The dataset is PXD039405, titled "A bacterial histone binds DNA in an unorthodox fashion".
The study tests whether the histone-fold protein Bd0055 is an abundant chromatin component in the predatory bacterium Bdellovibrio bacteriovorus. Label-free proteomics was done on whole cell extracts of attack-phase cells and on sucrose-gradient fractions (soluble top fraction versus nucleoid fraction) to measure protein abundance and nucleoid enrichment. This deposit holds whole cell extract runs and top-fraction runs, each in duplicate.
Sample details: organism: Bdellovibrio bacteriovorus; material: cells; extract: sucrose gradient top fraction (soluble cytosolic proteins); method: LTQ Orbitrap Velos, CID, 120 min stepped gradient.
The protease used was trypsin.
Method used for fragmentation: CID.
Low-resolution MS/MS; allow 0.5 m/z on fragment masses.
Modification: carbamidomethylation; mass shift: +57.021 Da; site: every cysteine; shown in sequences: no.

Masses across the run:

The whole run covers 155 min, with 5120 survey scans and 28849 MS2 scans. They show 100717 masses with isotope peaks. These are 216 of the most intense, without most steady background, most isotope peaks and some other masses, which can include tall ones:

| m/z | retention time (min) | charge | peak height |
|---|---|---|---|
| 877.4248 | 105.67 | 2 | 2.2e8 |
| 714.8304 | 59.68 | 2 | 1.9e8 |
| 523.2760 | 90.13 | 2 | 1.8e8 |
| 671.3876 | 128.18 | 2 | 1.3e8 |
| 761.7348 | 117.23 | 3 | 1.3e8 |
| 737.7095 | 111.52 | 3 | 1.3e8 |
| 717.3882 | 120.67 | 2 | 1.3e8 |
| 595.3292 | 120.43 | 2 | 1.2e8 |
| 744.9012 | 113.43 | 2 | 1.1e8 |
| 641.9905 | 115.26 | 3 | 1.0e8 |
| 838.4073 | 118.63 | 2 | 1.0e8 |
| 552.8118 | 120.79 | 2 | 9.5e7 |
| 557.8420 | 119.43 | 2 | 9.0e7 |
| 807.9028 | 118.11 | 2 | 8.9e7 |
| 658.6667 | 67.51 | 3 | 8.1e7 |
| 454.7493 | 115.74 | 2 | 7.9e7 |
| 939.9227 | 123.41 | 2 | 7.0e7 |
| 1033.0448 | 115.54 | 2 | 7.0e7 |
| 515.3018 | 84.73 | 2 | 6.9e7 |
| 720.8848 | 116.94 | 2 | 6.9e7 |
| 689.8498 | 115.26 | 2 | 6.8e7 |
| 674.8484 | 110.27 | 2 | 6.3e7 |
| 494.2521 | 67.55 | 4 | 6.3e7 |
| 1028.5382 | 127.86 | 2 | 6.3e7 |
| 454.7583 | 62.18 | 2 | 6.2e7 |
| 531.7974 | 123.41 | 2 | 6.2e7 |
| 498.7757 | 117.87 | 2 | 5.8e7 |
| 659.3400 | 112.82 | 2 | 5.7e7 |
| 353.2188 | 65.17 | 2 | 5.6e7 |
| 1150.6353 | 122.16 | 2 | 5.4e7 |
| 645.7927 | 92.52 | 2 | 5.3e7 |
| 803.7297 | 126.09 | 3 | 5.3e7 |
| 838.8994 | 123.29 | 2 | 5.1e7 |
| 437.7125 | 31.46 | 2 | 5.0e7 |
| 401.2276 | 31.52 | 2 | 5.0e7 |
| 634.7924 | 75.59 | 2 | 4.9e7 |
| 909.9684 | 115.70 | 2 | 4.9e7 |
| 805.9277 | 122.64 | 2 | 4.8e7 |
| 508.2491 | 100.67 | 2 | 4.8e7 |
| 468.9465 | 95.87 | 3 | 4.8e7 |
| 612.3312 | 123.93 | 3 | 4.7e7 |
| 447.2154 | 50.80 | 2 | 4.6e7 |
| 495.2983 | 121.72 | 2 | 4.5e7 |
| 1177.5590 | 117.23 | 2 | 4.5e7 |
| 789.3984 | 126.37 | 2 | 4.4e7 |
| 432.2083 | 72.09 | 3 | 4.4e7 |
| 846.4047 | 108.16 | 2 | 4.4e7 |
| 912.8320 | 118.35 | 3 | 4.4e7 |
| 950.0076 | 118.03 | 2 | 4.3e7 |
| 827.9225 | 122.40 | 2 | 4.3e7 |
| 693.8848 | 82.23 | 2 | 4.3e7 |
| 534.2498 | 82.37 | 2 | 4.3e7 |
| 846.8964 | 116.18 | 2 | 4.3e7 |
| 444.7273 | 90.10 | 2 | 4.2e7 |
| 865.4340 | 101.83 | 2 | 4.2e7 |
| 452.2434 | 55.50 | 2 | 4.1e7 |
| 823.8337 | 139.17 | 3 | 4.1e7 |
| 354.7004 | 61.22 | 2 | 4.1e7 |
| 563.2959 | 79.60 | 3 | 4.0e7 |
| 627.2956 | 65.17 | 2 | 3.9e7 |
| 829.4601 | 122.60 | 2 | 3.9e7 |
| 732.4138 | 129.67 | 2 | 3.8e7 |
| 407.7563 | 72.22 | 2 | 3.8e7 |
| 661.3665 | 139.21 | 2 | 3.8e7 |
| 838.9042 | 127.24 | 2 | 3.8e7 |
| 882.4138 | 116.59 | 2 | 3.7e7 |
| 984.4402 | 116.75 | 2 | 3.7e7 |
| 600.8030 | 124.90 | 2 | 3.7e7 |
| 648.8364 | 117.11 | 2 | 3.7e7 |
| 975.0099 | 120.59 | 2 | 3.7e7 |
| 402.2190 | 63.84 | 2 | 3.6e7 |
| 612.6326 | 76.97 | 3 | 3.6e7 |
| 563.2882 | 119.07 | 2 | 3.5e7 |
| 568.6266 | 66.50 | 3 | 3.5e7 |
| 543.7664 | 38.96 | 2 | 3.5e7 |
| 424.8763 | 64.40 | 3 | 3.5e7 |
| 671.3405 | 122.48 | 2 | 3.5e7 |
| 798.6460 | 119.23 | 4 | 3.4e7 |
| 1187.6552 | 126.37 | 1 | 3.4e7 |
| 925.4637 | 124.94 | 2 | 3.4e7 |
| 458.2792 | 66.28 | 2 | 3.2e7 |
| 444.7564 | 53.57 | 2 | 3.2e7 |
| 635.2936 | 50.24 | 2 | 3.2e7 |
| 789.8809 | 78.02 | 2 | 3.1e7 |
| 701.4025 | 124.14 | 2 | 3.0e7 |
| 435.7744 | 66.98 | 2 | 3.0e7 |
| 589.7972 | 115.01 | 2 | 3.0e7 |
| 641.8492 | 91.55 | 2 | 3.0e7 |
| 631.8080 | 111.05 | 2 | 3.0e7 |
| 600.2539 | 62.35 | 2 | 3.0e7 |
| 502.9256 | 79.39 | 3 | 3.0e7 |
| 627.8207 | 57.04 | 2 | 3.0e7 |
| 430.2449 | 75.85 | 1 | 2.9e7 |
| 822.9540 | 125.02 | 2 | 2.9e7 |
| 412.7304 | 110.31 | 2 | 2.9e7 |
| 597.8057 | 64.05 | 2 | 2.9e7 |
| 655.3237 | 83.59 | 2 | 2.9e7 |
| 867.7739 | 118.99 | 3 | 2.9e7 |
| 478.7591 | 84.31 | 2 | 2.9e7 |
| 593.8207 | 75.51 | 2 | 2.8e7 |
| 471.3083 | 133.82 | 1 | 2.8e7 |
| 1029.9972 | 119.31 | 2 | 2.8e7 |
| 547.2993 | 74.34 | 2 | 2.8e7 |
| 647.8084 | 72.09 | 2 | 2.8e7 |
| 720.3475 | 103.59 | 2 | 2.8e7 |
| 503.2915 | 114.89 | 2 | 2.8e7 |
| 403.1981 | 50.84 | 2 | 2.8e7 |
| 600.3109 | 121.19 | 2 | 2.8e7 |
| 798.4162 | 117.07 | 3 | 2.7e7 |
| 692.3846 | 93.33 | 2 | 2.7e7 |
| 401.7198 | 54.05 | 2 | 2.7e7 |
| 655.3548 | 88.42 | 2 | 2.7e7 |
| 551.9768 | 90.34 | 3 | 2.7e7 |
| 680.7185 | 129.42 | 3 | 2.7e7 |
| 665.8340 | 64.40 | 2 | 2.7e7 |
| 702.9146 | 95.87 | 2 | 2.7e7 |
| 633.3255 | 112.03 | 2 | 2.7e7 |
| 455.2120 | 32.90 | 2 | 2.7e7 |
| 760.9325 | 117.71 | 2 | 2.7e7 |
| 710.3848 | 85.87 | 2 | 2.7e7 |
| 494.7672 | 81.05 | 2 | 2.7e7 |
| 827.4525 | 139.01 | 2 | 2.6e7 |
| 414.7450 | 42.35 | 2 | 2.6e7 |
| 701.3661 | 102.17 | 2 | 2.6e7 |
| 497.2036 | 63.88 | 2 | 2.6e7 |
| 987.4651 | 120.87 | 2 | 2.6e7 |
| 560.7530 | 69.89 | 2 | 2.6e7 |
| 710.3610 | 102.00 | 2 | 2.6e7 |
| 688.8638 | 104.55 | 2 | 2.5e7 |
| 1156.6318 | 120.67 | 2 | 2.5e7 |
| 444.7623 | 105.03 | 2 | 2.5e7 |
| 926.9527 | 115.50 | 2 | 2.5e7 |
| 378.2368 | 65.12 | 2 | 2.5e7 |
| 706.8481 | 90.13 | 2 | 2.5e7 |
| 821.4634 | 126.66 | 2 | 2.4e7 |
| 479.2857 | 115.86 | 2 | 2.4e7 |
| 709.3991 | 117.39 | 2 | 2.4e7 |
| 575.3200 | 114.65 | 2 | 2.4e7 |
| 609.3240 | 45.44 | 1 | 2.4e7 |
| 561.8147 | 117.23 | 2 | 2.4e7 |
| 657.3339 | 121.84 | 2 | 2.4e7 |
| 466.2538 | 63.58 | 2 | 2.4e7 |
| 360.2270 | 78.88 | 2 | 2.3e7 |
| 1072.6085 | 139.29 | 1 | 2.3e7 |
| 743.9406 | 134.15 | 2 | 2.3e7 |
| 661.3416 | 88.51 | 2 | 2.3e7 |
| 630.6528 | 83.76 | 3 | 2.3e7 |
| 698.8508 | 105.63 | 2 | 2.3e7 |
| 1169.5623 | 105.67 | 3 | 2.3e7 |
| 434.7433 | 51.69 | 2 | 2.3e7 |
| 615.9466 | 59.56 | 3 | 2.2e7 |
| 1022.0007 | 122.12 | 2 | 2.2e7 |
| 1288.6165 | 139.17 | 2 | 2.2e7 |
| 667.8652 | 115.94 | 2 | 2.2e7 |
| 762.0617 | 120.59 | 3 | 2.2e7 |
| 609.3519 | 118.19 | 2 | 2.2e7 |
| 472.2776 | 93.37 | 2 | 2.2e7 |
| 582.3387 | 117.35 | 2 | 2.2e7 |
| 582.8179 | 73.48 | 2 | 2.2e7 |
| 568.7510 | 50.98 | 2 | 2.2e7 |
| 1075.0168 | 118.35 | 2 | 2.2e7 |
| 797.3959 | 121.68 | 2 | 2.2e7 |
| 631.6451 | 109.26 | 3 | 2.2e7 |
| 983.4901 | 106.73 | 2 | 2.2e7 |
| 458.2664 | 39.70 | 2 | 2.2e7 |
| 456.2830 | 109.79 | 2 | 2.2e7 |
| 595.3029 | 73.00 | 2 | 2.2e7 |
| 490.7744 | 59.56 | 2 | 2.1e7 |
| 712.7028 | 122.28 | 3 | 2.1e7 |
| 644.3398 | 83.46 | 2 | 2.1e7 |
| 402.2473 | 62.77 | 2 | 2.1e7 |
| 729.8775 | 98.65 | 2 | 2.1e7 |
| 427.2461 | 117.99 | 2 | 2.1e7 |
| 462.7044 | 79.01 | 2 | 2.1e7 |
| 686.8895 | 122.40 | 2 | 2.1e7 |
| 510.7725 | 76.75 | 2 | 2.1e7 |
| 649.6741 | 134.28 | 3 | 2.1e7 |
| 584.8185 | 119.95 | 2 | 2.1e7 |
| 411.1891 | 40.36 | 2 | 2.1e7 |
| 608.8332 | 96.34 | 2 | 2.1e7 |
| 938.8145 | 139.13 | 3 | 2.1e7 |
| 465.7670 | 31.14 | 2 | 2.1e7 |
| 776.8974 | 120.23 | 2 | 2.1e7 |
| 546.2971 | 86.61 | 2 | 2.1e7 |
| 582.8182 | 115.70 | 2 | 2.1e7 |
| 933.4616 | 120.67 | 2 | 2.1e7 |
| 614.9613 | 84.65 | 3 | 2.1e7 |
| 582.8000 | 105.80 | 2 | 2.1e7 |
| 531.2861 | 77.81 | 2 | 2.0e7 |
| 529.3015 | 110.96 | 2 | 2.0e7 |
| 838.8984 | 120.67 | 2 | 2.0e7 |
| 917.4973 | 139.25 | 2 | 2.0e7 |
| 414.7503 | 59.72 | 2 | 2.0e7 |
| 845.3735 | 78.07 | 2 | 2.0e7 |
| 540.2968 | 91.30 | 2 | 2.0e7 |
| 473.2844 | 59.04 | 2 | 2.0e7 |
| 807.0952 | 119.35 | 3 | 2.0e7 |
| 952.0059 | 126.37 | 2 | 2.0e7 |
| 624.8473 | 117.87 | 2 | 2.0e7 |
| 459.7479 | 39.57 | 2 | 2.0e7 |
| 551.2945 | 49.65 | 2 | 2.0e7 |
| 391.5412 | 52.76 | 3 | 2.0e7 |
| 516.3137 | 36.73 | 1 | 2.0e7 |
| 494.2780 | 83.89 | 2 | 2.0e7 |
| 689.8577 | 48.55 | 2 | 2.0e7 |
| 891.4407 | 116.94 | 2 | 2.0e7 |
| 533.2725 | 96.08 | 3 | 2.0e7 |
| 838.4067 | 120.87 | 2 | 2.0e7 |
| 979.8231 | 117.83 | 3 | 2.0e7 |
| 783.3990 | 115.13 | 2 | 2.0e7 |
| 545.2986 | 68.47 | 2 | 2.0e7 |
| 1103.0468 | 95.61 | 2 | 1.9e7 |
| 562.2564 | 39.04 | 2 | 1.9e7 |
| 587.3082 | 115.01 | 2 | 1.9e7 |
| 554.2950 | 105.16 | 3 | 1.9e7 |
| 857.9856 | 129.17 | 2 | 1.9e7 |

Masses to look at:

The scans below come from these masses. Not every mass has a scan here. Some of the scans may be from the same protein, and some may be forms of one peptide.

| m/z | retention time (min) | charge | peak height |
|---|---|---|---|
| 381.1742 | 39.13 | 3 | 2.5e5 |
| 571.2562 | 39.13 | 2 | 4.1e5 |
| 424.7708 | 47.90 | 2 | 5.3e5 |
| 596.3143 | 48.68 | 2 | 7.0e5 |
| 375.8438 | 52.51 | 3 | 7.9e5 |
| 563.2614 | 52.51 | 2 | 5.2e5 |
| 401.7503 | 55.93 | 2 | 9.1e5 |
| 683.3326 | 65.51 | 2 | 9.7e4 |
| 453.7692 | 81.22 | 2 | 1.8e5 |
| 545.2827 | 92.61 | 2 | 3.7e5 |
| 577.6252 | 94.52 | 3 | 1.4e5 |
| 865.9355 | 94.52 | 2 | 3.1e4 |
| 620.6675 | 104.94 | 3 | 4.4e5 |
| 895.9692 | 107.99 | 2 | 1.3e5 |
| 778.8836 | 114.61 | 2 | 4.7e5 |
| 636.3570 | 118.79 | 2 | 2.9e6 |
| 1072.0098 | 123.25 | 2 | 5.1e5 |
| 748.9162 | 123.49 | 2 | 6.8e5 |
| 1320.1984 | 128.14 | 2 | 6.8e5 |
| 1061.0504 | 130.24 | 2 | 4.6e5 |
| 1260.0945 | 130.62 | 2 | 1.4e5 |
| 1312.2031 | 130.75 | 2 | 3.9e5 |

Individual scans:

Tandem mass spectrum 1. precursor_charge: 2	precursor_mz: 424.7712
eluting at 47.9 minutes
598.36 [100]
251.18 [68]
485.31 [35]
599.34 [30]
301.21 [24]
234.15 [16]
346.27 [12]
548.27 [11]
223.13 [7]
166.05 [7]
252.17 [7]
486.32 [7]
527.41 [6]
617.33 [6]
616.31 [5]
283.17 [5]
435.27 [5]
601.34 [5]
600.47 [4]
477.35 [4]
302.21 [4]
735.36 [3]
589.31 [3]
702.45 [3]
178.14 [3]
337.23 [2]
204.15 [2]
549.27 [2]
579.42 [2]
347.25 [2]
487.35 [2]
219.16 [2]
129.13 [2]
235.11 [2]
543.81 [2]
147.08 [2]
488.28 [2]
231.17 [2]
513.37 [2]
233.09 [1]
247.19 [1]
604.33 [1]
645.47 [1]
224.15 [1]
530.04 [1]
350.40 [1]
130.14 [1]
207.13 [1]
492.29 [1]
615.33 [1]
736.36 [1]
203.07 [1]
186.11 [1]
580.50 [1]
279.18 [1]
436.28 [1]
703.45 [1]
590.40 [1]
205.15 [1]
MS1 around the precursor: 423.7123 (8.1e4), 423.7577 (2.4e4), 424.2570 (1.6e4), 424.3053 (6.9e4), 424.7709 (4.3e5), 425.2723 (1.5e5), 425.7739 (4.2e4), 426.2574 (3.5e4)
Best candidate: IHLLAPGK
Confidence: 99%
Protein: Uncharacterized protein (Bd0075, Q6MRK3)
Annotation: 204.15 = y2, 301.21 = y3, 485.31 = y5, 598.36 = y6, 251.18 = b2, 477.35 = b4, 548.27 = b5, 702.45 = b7, 283.17 = y3-H2O, 234.15 = b2-NH3, 346.27 = b3-H2O, 223.13 = a2, 486.32 = y5 M+1, 549.27 = b5 M+1, 599.34 = y6 M+1, 703.45 = b7 M+1

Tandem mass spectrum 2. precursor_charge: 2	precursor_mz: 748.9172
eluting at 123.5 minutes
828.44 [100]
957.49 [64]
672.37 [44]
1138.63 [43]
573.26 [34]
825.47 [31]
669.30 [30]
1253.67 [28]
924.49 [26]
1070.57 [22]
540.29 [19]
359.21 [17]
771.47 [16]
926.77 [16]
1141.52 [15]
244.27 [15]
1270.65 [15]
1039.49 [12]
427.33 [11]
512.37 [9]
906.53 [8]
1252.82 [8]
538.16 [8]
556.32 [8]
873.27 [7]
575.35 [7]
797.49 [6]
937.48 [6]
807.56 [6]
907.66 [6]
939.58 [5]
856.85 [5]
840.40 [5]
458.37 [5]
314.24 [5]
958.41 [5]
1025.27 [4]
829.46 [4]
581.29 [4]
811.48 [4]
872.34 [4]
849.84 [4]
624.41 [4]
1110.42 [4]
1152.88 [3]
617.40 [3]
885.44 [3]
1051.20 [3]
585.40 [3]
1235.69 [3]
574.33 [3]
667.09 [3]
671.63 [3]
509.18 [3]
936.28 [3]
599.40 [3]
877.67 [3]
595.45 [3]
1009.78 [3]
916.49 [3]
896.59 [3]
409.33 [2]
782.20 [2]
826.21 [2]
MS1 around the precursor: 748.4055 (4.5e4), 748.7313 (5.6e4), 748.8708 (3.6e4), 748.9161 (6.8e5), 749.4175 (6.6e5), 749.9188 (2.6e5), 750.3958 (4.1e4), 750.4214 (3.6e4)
Best candidate: LLEALEGVVDVDPK
Confidence: 99%
Protein: Uncharacterized protein (Bd0075, Q6MRK3)
Annotation: 244.27 = y2, 359.21 = y3, 458.37 = y4, 573.26 = y5, 672.37 = y6, 771.47 = y7, 828.44 = y8, 957.49 = y9, 1070.57 = y10, 1141.52 = y11, 1270.65 = y12, 427.33 = b4, 540.29 = b5, 669.30 = b6, 825.47 = b8, 924.49 = b9, 1039.49 = b10, 1138.63 = b11, 1253.67 = b12, 556.32 = y5-NH3, 811.48 = y8-NH3, 409.33 = b4-H2O, 807.56 = b8-H2O, 906.53 = b9-H2O, 1235.69 = b12-H2O, 512.37 = a5, 797.49 = a8, 574.33 = y5 M+1, 829.46 = y8 M+1, 907.66 = b9-H2O M+1, 958.41 = y9 M+1

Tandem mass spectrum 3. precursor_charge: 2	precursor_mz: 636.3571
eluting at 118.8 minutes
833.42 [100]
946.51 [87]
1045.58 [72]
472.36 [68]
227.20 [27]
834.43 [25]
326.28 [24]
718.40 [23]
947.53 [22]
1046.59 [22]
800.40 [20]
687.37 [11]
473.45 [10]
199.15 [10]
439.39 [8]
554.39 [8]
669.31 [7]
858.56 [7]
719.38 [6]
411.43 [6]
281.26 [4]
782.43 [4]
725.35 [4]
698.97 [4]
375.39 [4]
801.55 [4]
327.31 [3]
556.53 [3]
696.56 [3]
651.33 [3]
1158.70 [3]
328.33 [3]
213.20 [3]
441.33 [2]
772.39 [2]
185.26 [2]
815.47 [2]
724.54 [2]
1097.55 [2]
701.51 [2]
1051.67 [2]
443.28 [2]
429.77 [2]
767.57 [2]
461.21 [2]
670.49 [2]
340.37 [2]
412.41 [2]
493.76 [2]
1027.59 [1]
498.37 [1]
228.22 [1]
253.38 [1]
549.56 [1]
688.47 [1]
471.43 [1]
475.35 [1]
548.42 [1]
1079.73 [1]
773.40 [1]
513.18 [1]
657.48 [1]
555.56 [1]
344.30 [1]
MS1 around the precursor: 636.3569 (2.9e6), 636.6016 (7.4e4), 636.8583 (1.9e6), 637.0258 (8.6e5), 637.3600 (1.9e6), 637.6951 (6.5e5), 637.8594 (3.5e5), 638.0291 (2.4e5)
Best candidate: ILVIDDMPSIR
Confidence: 99%
Protein: Chemotaxis resonse regulator CheY (cheY, Q6MKI1)
Annotation: 375.39 = y3, 472.36 = y4, 718.40 = y6, 833.42 = y7, 946.51 = y8, 1045.58 = y9, 1158.70 = y10, 227.20 = b2, 326.28 = b3, 439.39 = b4, 554.39 = b5, 669.31 = b6, 800.40 = b7, 651.33 = b6-H2O, 782.43 = b7-H2O, 199.15 = a2, 411.43 = a4, 772.39 = a7, 473.45 = y4 M+1, 555.56 = b5 M+1, 670.49 = b6 M+1, 719.38 = y6 M+1, 801.55 = b7 M+1, 834.43 = y7 M+1, 947.53 = y8 M+1, 1046.59 = y9 M+1

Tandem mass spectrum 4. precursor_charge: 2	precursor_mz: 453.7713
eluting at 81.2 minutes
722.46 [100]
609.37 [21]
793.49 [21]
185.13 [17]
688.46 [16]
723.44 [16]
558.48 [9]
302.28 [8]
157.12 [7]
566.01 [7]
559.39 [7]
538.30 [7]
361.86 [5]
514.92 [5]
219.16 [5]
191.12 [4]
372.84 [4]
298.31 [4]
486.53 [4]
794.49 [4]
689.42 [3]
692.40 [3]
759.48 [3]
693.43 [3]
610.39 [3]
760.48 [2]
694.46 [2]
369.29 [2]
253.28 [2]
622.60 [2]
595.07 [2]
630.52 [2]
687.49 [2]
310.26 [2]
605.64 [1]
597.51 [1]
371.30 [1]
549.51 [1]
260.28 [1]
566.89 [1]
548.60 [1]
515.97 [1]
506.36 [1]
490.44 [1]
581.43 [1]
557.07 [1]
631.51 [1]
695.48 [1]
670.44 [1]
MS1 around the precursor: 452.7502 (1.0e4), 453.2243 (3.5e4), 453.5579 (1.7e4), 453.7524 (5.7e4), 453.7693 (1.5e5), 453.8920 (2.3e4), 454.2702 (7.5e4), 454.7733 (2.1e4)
Best candidate: IALAEVYK
Confidence: 99%
Protein: Uncharacterized protein (Bd0075, Q6MRK3)
Annotation: 310.26 = y2, 538.30 = y4, 609.37 = y5, 722.46 = y6, 361.86 = y6 2+, 793.49 = y7, 185.13 = b2, 298.31 = b3, 369.29 = b4, 760.48 = b7, 157.12 = a2, 610.39 = y5 M+1, 723.44 = y6 M+1, 794.49 = y7 M+1

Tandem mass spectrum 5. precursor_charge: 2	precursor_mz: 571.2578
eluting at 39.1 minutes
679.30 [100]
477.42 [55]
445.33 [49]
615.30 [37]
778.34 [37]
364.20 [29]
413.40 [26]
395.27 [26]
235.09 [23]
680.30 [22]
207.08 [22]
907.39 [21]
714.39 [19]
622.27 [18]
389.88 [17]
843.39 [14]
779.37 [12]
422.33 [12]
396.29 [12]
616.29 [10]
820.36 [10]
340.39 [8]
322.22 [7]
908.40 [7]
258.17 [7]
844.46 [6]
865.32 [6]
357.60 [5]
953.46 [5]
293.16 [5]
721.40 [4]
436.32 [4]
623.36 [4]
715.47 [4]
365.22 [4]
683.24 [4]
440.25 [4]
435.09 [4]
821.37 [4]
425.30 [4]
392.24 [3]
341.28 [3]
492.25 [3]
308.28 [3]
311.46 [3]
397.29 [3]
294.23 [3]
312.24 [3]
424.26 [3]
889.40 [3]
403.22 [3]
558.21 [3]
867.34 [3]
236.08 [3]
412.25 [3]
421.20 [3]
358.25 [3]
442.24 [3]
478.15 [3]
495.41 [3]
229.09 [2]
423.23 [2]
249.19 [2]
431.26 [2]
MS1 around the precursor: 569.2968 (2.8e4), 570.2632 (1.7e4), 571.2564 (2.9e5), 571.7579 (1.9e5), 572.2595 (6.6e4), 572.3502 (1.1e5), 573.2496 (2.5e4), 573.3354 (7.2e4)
Best candidate: AYEVGYHM[Oxidation]R
Confidence: 99%
Protein: Putative arginase (Bd0356, Q6MQV0)
Annotation: 322.22 = y2, 622.27 = y4, 679.30 = y5, 778.34 = y6, 389.88 = y6 2+, 907.39 = y7, 235.09 = b2, 364.20 = b3, 683.24 = b6, 820.36 = b7, 442.24 = y3-NH3, 889.40 = y7-H2O, 207.08 = a2, 492.25 = a5, 445.33 = y7-H2O 2+ or b4-H2O, 365.22 = b3 M+1, 623.36 = y4 M+1, 680.30 = y5 M+1, 779.37 = y6 M+1, 821.37 = b7 M+1, 908.40 = y7 M+1

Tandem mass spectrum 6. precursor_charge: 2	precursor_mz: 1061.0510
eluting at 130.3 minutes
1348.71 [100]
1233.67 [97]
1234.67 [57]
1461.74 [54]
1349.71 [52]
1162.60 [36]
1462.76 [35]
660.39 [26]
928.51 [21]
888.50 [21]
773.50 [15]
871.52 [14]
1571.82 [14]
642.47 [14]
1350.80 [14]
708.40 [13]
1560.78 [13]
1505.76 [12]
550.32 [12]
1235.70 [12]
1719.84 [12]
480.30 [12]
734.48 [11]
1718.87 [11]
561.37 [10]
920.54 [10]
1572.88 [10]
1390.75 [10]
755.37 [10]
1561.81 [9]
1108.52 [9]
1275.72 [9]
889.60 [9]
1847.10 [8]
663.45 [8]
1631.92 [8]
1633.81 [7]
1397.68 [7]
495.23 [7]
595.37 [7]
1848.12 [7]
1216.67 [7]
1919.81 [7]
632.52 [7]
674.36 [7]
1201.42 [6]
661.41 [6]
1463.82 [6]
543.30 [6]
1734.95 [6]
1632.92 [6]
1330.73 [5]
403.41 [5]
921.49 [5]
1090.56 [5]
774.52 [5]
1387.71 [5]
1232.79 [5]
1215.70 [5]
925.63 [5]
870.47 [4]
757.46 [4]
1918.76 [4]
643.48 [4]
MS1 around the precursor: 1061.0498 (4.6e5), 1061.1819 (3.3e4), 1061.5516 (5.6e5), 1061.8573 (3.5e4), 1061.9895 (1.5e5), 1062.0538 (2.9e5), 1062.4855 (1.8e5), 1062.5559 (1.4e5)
Best candidate: AFLSAAVLDPTDGEALFQAGK
Confidence: 99%
Protein: Uncharacterized protein (Bd0075, Q6MRK3)
Annotation: 403.41 = y4, 550.32 = y5, 663.45 = y6, 734.48 = y7, 920.54 = y9, 1233.67 = y12, 1348.71 = y13, 1461.74 = y14, 1560.78 = y15, 1631.92 = y16, 561.37 = b6, 660.39 = b7, 773.50 = b8, 888.50 = b9, 1387.71 = b14, 1571.82 = b16, 1718.87 = b17, 1847.10 = b18, 1215.70 = y12-H2O, 1216.67 = y12-NH3, 1330.73 = y13-H2O, 543.30 = b6-H2O, 642.47 = b7-H2O, 755.37 = b8-H2O, 870.47 = b9-H2O, 871.52 = b9-NH3, 632.52 = a7, 643.48 = b7-H2O M+1, 661.41 = b7 M+1, 774.52 = b8 M+1, 889.60 = b9 M+1, 921.49 = y9 M+1, 1234.67 = y12 M+1, 1349.71 = y13 M+1, 1462.76 = y14 M+1, 1561.81 = y15 M+1, 1572.88 = b16 M+1, 1632.92 = y16 M+1, 1719.84 = b17 M+1, 1848.12 = b18 M+1

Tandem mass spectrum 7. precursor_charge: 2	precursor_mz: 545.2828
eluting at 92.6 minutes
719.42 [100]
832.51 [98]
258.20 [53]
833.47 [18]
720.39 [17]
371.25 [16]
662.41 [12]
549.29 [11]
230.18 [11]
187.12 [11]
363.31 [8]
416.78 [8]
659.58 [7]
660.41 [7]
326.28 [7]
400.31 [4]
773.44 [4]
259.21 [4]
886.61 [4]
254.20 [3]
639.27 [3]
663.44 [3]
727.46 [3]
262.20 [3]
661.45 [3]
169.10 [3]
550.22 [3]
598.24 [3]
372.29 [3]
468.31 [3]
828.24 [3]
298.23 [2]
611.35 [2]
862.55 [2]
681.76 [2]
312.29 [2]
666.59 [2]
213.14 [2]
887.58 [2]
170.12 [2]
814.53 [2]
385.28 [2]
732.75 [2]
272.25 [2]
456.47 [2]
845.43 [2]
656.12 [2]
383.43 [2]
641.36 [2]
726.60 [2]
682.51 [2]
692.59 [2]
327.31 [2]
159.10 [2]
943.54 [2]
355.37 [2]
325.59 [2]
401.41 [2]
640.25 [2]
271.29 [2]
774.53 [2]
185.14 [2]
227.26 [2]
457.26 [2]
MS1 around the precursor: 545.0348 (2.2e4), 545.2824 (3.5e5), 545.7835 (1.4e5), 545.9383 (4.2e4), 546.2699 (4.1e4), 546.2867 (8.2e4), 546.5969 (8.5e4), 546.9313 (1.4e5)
Best candidate: AWLGLGESEK
Confidence: 99%
Protein: Uncharacterized protein (Bd0075, Q6MRK3)
Annotation: 363.31 = y3, 549.29 = y5, 662.41 = y6, 719.42 = y7, 832.51 = y8, 416.78 = y8 2+, 258.20 = b2, 371.25 = b3, 727.46 = b7, 943.54 = b9, 230.18 = a2, 400.31 = a4, 372.29 = b3 M+1, 550.22 = y5 M+1, 663.44 = y6 M+1, 720.39 = y7 M+1, 833.47 = y8 M+1

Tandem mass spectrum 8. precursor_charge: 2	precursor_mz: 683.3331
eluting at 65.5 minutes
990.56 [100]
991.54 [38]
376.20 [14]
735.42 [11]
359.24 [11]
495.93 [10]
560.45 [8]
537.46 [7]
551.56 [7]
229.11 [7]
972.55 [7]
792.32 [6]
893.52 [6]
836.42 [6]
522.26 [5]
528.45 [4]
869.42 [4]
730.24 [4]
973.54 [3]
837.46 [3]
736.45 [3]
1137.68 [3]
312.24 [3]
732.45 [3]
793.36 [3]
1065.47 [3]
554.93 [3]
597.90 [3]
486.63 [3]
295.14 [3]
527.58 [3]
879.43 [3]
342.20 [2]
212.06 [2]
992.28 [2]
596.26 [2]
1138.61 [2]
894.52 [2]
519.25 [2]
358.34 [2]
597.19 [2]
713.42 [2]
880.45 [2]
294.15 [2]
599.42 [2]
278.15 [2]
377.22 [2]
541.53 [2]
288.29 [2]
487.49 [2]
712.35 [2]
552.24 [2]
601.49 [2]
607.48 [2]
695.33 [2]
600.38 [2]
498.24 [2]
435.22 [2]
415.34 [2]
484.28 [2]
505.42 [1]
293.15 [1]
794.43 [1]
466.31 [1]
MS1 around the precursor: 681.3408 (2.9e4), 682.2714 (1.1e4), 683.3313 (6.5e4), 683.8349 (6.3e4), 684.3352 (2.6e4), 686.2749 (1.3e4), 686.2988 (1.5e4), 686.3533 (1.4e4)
Best candidate: NNM[Oxidation]PGTVNYALR
Confidence: 99%
Protein: Uncharacterized protein (Bd0075, Q6MRK3)
Annotation: 359.24 = y3, 522.26 = y4, 735.42 = y6, 836.42 = y7, 893.52 = y8, 990.56 = y9, 495.93 = y9 2+, 1137.68 = y10, 229.11 = b2, 376.20 = b3, 730.24 = b7, 342.20 = y3-NH3, 972.55 = y9-H2O, 560.45 = y10-H2O 2+, 212.06 = b2-NH3, 712.35 = b7-H2O, 713.42 = b7-NH3, 377.22 = b3 M+1, 736.45 = y6 M+1, 837.46 = y7 M+1, 894.52 = y8 M+1, 991.54 = y9 M+1, 1138.61 = y10 M+1

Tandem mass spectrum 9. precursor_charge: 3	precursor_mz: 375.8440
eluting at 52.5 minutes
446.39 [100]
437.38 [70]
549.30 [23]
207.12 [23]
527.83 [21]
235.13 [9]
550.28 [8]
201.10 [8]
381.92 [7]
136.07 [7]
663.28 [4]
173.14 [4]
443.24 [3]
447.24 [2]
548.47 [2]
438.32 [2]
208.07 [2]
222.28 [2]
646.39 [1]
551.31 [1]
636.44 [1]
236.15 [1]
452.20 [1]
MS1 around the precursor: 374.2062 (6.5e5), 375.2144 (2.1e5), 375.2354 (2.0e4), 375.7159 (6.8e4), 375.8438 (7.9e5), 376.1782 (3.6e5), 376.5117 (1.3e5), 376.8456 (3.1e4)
Relative to scan 5, this peptide measures about 15.99 Da lighter. Shared peaks include that scan's b2. Moved by the same mass, divided by the ion's charge: scan 5's y5 to 663.28, y6 2+ to 381.92.
Best candidate: AYEVGYHMR
Confidence: 99%
Protein: Putative arginase (Bd0356, Q6MQV0)
Annotation: 443.24 = y3, 663.28 = y5, 381.92 = y6 2+, 446.39 = y7 2+, 527.83 = y8 2+, 235.13 = b2, 437.38 = y7-H2O 2+, 207.12 = a2, 136.07 = imm. Y

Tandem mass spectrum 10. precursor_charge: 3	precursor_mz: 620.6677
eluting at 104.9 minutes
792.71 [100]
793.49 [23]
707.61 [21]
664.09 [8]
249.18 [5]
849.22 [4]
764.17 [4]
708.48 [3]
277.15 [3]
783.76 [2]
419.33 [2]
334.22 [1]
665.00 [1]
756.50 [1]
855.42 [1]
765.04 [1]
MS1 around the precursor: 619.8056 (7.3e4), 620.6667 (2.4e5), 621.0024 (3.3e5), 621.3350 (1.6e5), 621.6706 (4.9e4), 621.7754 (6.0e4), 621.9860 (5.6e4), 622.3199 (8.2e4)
Best candidate: YLGLSPNALDRAEIEAK
Confidence: 90%
Protein: Uncharacterized protein (Bd0075, Q6MRK3)
Annotation: 664.09 = y12 2+, 707.61 = y13 2+, 764.17 = y14 2+, 792.71 = y15 2+, 277.15 = b2, 334.22 = b3, 249.18 = a2

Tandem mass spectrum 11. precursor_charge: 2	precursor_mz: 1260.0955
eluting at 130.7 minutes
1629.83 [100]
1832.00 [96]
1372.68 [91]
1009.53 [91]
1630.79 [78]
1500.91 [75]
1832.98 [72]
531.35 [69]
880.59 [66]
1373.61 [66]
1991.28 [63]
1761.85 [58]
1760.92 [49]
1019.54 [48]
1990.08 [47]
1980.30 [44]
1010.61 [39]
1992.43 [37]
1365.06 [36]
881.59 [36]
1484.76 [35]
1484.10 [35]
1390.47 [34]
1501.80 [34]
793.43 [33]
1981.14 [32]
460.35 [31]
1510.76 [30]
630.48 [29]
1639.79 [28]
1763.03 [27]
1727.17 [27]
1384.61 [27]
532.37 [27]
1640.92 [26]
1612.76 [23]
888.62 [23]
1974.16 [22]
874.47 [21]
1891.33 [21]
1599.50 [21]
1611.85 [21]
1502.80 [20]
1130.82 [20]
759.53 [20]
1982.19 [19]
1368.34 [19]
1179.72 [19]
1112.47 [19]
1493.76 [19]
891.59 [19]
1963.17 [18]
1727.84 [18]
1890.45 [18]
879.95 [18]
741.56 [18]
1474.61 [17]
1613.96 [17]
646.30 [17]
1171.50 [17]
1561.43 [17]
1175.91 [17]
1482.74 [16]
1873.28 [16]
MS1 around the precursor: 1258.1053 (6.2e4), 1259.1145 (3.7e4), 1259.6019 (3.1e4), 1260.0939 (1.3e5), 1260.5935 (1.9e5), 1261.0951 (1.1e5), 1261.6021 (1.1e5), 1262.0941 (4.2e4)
Best candidate: LNEALFAMEQDTFESYVAAQNK
Confidence: 99%
Protein: Uncharacterized protein (Bd0075, Q6MRK3)
Annotation: 460.35 = y4, 531.35 = y5, 630.48 = y6, 793.43 = y7, 880.59 = y8, 1009.53 = y9, 1372.68 = y12, 1500.91 = y13, 1629.83 = y14, 1760.92 = y15, 1832.00 = y16, 759.53 = b7, 1019.54 = b9, 1510.76 = b13, 1639.79 = b14, 1612.76 = y14-NH3, 741.56 = b7-H2O, 1493.76 = b13-NH3, 1482.74 = y13-H2O or a13, 1611.85 = y14-H2O or a14, 532.37 = y5 M+1, 881.59 = y8 M+1, 1010.61 = y9 M+1, 1373.61 = y12 M+1, 1501.80 = y13 M+1, 1630.79 = y14 M+1, 1640.92 = b14 M+1, 1761.85 = y15 M+1, 1832.98 = y16 M+1

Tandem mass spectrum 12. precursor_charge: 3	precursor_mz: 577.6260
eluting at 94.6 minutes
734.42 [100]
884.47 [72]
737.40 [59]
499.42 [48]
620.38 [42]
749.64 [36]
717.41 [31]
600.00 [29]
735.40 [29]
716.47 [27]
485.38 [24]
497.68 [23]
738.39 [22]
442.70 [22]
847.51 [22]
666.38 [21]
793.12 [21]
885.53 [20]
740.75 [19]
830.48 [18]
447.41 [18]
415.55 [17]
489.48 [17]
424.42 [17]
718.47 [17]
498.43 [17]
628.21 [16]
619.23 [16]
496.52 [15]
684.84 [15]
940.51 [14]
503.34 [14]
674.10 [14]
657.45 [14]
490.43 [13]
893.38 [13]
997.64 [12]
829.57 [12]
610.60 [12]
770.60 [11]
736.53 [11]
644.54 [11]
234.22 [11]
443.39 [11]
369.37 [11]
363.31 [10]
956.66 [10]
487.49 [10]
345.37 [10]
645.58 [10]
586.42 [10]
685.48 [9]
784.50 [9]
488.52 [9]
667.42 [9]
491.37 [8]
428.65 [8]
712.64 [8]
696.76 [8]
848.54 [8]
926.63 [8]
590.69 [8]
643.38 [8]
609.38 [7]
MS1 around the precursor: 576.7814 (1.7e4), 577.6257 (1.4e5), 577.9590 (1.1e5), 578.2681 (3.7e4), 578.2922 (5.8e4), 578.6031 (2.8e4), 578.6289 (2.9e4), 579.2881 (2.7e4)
Best candidate: KSDTAYAFLNSGLESK
Confidence: 99%
Protein: Uncharacterized protein (Bd0075, Q6MRK3)
Annotation: 234.22 = y2, 363.31 = y3, 620.38 = y6, 734.42 = y7, 847.51 = y8, 424.42 = y8 2+, 503.34 = b5, 666.38 = b6, 737.40 = b7, 369.37 = b7 2+, 884.47 = b8, 442.70 = b8 2+, 997.64 = b9, 499.42 = b9 2+, 600.00 = b11 2+, 684.84 = b13 2+, 749.64 = b14 2+, 717.41 = y7-NH3, 590.69 = b11-H2O 2+, 793.12 = b15 2+ or y15-H2O 2+, 667.42 = b6 M+1, 718.47 = y7-NH3 M+1, 735.40 = y7 M+1, 738.39 = b7 M+1, 848.54 = y8 M+1, 885.53 = b8 M+1

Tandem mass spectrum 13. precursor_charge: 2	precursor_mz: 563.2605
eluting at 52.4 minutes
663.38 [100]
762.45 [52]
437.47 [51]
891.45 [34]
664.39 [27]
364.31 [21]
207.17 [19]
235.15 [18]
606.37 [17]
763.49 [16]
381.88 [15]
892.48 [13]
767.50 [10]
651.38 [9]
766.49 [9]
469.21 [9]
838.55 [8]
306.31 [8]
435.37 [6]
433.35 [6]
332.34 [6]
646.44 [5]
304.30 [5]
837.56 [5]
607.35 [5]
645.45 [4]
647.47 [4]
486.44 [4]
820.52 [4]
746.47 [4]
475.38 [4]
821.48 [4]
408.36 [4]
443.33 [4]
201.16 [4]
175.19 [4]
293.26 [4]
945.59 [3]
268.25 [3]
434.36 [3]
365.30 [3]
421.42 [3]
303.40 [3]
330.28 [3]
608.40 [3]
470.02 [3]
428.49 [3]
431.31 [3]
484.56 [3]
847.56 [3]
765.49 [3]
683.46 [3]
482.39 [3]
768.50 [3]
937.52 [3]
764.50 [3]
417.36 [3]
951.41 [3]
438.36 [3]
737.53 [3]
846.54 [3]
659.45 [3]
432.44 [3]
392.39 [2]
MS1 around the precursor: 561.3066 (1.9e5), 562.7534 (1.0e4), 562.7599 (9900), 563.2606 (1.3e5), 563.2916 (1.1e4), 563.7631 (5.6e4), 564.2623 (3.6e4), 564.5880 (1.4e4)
Same neutral mass as scan 9, at another charge and at about the same time. Recurring here: scan 9's b2, y3, y5 and y6 2+.
Best candidate: AYEVGYHMR
Confidence: 99%
Protein: Putative arginase (Bd0356, Q6MQV0)
Annotation: 175.19 = y1, 306.31 = y2, 443.33 = y3, 606.37 = y4, 663.38 = y5, 762.45 = y6, 381.88 = y6 2+, 891.45 = y7, 235.15 = b2, 364.31 = b3, 683.46 = b6, 820.52 = b7, 951.41 = b8, 646.44 = y5-NH3, 437.47 = y7-H2O 2+, 207.17 = a2, 365.30 = b3 M+1, 607.35 = y4 M+1, 664.39 = y5 M+1, 763.49 = y6 M+1, 892.48 = y7 M+1

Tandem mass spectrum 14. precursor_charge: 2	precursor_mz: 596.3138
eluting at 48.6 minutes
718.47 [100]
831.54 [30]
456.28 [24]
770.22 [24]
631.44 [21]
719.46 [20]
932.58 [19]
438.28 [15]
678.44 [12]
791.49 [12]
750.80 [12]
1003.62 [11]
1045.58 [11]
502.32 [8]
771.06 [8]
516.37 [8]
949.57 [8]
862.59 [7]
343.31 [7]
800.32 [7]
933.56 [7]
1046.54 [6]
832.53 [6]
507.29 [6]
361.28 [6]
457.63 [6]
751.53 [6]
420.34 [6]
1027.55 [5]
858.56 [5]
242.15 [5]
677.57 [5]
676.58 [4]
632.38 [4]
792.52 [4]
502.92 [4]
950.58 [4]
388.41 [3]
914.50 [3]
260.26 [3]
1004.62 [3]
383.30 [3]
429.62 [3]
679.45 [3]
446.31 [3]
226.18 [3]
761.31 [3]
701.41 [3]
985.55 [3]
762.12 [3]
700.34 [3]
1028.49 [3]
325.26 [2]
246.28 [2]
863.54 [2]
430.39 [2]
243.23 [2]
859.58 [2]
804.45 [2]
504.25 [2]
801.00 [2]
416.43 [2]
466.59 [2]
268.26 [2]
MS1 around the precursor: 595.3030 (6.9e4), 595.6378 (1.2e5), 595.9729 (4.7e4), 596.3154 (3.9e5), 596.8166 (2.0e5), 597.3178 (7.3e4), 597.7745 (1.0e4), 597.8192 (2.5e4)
Best candidate: STATLSDQQIK
Confidence: 99%
Protein: Uncharacterized protein (Bd0075, Q6MRK3)
Annotation: 388.41 = y3, 516.37 = y4, 631.44 = y5, 718.47 = y6, 831.54 = y7, 932.58 = y8, 1003.62 = y9, 502.32 = y9 2+, 361.28 = b4, 804.45 = b8, 1045.58 = b10, 700.34 = y6-H2O, 701.41 = y6-NH3, 985.55 = y9-H2O, 242.15 = b3-H2O, 343.31 = b4-H2O, 456.28 = b5-H2O, 1027.55 = b10-H2O, 446.31 = a5, 632.38 = y5 M+1, 719.46 = y6 M+1, 832.53 = y7 M+1, 933.56 = y8 M+1, 1004.62 = y9 M+1, 1046.54 = b10 M+1

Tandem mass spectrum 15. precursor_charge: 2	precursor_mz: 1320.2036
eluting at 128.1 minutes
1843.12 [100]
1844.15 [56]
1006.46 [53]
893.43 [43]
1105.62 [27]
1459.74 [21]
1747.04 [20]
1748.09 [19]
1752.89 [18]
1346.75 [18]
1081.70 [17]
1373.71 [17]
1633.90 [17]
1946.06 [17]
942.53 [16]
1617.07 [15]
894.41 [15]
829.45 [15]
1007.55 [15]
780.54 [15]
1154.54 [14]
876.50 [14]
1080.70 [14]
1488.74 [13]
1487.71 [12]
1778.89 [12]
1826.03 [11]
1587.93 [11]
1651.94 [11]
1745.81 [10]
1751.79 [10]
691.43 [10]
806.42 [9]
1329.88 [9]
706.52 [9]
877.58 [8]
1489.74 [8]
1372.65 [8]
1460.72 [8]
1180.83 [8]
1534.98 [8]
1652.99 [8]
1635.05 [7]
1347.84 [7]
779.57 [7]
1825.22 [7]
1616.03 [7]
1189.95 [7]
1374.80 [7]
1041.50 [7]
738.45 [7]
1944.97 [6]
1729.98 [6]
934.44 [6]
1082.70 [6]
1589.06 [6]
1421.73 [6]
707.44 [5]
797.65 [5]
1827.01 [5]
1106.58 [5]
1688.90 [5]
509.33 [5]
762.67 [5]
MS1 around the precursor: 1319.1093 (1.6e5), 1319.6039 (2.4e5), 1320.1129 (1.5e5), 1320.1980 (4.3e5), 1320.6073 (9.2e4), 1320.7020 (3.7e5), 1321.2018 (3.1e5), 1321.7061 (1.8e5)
Best candidate: ILIQNNTPGTQIQLVISDWNM[Oxidation]PK
Confidence: 99%
Protein: Chemotaxis resonse regulator CheY (cheY, Q6MKI1)
Annotation: 691.43 = y5, 806.42 = y6, 893.43 = y7, 1006.46 = y8, 1105.62 = y9, 1346.75 = y11, 1459.74 = y12, 1587.93 = y13, 1688.90 = y14, 1745.81 = y15, 1843.12 = y16, 797.65 = b7, 1180.83 = b11, 1421.73 = b13, 1534.98 = b14, 1633.90 = b15, 1747.04 = b16, 1826.03 = y16-NH3, 779.57 = b7-H2O, 780.54 = b7-NH3, 876.50 = b8-H2O, 934.44 = b9-NH3, 1616.03 = b15-H2O, 1729.98 = b16-NH3, 894.41 = y7 M+1, 1007.55 = y8 M+1, 1106.58 = y9 M+1, 1347.84 = y11 M+1, 1460.72 = y12 M+1, 1589.06 = y13 M+1, 1635.05 = b15 M+1, 1748.09 = b16 M+1, 1827.01 = y16-NH3 M+1, 1844.15 = y16 M+1

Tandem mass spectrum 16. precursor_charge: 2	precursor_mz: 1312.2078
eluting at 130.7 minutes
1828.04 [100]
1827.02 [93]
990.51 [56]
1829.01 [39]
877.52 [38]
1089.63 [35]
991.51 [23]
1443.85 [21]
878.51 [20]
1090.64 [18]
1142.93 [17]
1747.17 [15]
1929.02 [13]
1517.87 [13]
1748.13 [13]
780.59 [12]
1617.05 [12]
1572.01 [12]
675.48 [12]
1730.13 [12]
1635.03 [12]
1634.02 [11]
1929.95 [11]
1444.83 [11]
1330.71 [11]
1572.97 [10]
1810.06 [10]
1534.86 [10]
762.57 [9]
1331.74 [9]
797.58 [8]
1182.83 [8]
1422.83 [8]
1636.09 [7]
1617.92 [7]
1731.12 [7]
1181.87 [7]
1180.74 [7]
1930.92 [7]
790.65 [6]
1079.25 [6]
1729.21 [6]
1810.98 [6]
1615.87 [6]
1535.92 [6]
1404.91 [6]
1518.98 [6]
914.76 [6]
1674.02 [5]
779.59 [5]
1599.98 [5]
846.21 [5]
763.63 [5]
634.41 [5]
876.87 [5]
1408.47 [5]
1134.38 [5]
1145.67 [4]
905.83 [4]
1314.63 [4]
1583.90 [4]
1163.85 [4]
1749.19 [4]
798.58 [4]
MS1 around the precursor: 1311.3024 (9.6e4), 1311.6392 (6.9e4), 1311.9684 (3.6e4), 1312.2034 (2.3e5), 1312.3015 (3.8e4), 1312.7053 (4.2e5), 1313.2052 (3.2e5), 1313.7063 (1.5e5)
Relative to scan 15, this peptide measures about 15.99 Da lighter. The peaks in common include that scan's b7, b11, b14, b15 and b16. Shifted by that mass: that scan's y5 to 675.48, y6 to 790.65, y7 to 877.52, y8 to 990.51, y9 to 1089.63.
Best candidate: ILIQNNTPGTQIQLVISDWNMPK
Confidence: 99%
Protein: Chemotaxis resonse regulator CheY (cheY, Q6MKI1)
Annotation: 675.48 = y5, 790.65 = y6, 877.52 = y7, 990.51 = y8, 1089.63 = y9, 1330.71 = y11, 1443.85 = y12, 1572.01 = y13, 1827.02 = y16, 1142.93 = y20 2+, 797.58 = b7, 1180.74 = b11, 1534.86 = b14, 1634.02 = b15, 1747.17 = b16, 1810.06 = y16-NH3, 779.59 = b7-H2O, 780.59 = b7-NH3, 1163.85 = b11-NH3, 1404.91 = b13-NH3, 1517.87 = b14-NH3, 1615.87 = b15-H2O, 1617.05 = b15-NH3, 1729.21 = b16-H2O, 1730.13 = y15 or b16-NH3, 798.58 = b7 M+1, 878.51 = y7 M+1, 991.51 = y8 M+1, 1090.64 = y9 M+1, 1331.74 = y11 M+1, 1444.83 = y12 M+1, 1518.98 = b14-NH3 M+1, 1535.92 = b14 M+1, 1572.97 = y13 M+1, 1617.92 = b15-NH3 M+1, 1635.03 = b15 M+1, 1748.13 = b16 M+1, 1810.98 = y16-NH3 M+1, 1828.04 = y16 M+1

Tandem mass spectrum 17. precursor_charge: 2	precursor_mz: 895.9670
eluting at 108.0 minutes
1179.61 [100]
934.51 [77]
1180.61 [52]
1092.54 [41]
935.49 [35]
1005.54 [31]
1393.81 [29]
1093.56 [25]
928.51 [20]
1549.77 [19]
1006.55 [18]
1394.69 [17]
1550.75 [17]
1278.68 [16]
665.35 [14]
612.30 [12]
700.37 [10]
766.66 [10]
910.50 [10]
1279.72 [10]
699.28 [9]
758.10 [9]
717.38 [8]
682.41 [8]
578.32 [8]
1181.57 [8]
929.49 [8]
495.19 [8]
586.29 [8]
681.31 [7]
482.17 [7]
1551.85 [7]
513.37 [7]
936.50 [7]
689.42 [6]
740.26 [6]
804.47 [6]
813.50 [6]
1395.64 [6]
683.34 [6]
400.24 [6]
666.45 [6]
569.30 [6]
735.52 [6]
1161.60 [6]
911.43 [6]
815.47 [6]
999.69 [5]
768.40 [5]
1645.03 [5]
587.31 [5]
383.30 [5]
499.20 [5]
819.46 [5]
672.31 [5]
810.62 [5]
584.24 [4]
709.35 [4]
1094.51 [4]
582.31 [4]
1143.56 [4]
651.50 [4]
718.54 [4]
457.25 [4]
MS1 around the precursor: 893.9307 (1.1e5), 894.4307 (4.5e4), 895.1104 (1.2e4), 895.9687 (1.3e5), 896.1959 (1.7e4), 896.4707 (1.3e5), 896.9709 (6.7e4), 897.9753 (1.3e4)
Best candidate: IQGVDVSSAAPTSGNFLK
Confidence: 99%
Protein: Cell wall surface anchor family protein (Bd0884, Q6MPH0)
Annotation: 578.32 = y5, 665.35 = y6, 934.51 = y9, 1005.54 = y10, 1092.54 = y11, 1179.61 = y12, 1278.68 = y13, 1393.81 = y14, 1549.77 = y16, 513.37 = b5, 612.30 = b6, 699.28 = b7, 928.51 = b10, 1161.60 = y12-H2O, 495.19 = b5-H2O, 681.31 = b7-H2O, 682.41 = b7-NH3, 768.40 = b8-H2O, 910.50 = b10-H2O, 666.45 = y6 M+1, 929.49 = b10 M+1, 935.49 = y9 M+1, 1006.55 = y10 M+1, 1093.56 = y11 M+1, 1180.61 = y12 M+1, 1279.72 = y13 M+1, 1394.69 = y14 M+1, 1550.75 = y16 M+1

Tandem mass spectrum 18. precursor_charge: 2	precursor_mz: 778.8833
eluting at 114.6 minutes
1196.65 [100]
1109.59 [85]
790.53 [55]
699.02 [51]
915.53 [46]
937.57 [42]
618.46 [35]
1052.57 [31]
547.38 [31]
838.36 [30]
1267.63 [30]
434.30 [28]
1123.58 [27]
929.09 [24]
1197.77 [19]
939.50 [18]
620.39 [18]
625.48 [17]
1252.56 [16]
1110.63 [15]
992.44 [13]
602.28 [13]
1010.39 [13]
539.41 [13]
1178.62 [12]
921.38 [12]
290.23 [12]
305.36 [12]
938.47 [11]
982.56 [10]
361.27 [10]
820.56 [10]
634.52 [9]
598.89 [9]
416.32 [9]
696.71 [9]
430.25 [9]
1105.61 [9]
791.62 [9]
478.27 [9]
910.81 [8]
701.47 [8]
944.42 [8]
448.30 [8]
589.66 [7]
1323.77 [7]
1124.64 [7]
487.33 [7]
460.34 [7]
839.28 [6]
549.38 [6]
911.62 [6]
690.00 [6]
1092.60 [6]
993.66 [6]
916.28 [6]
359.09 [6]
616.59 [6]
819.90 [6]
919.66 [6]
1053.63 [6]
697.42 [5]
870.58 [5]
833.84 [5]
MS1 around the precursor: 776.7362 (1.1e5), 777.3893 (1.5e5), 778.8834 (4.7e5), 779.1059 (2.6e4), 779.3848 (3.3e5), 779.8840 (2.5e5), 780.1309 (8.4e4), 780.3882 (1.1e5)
Best candidate: AAFASGDFATALEASK
Confidence: 99%
Protein: Uncharacterized protein (Bd0075, Q6MRK3)
Annotation: 305.36 = y3, 434.30 = y4, 547.38 = y5, 618.46 = y6, 790.53 = y8, 937.57 = y9, 1052.57 = y10, 1109.59 = y11, 1196.65 = y12, 598.89 = y12 2+, 1267.63 = y13, 634.52 = y13 2+, 290.23 = b3, 361.27 = b4, 448.30 = b5, 620.39 = b7, 838.36 = b9, 939.50 = b10, 1010.39 = b11, 1123.58 = b12, 1252.56 = b13, 1323.77 = b14, 416.32 = y4-H2O, 701.47 = y7-H2O, 919.66 = y9-H2O, 460.34 = y9-H2O 2+, 1092.60 = y11-NH3, 1178.62 = y12-H2O, 625.48 = y13-H2O 2+, 699.02 = y14-H2O 2+, 430.25 = b5-H2O, 487.33 = b6-H2O, 602.28 = b7-H2O, 921.38 = b10-H2O, 992.44 = b11-H2O, 1105.61 = b12-H2O, 982.56 = a11, 791.62 = y8 M+1, 839.28 = b9 M+1, 938.47 = y9 M+1, 1053.63 = y10 M+1, 1110.63 = y11 M+1, 1124.64 = b12 M+1, 1197.77 = y12 M+1

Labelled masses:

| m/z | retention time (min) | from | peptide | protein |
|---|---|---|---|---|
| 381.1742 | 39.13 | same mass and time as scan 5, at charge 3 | AYEVGYHM[Oxidation]R | Putative arginase (Q6MQV0) |
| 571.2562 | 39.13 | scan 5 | AYEVGYHM[Oxidation]R | Putative arginase (Q6MQV0) |
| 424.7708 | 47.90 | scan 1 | IHLLAPGK | Uncharacterized protein (Q6MRK3) |
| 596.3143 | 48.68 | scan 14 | STATLSDQQIK | Uncharacterized protein (Q6MRK3) |
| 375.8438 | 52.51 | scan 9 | AYEVGYHMR | Putative arginase (Q6MQV0) |
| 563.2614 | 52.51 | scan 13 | AYEVGYHMR | Putative arginase (Q6MQV0) |
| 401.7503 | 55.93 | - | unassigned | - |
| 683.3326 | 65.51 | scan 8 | NNM[Oxidation]PGTVNYALR | Uncharacterized protein (Q6MRK3) |
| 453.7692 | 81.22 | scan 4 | IALAEVYK | Uncharacterized protein (Q6MRK3) |
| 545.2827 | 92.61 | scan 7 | AWLGLGESEK | Uncharacterized protein (Q6MRK3) |
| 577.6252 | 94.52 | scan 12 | KSDTAYAFLNSGLESK | Uncharacterized protein (Q6MRK3) |
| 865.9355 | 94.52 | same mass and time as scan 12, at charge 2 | KSDTAYAFLNSGLESK | Uncharacterized protein (Q6MRK3) |
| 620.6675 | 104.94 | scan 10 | YLGLSPNALDRAEIEAK | Uncharacterized protein (Q6MRK3) |
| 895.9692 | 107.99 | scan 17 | IQGVDVSSAAPTSGNFLK | Cell wall surface anchor family protein (Q6MPH0) |
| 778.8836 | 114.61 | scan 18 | AAFASGDFATALEASK | Uncharacterized protein (Q6MRK3) |
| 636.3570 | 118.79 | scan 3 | ILVIDDMPSIR | cheY |
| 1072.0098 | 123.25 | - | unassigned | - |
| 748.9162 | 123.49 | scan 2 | LLEALEGVVDVDPK | Uncharacterized protein (Q6MRK3) |
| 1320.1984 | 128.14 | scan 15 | ILIQNNTPGTQIQLVISDWNM[Oxidation]PK | cheY |
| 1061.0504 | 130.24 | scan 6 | AFLSAAVLDPTDGEALFQAGK | Uncharacterized protein (Q6MRK3) |
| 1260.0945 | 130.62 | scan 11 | LNEALFAMEQDTFESYVAAQNK | Uncharacterized protein (Q6MRK3) |
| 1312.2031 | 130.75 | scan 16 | ILIQNNTPGTQIQLVISDWNMPK | cheY |

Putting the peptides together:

- Scans 1, 2, 4, 6, 7, 8, 10, 11, 12, 14 and 18: 11 peptides of Uncharacterized protein (Bd0075, Q6MRK3). These scans cover residues 78-91, 212-230, 233-254, 429-444, 625-636, 733-740, 765-774, 785-805, 840-855 and 959-975 of its 981 residues.
- Scans 3, 15 and 16: 2 peptides of Chemotaxis resonse regulator CheY (cheY, Q6MKI1). These scans cover residues 8-18 and 45-67 of its 134 residues.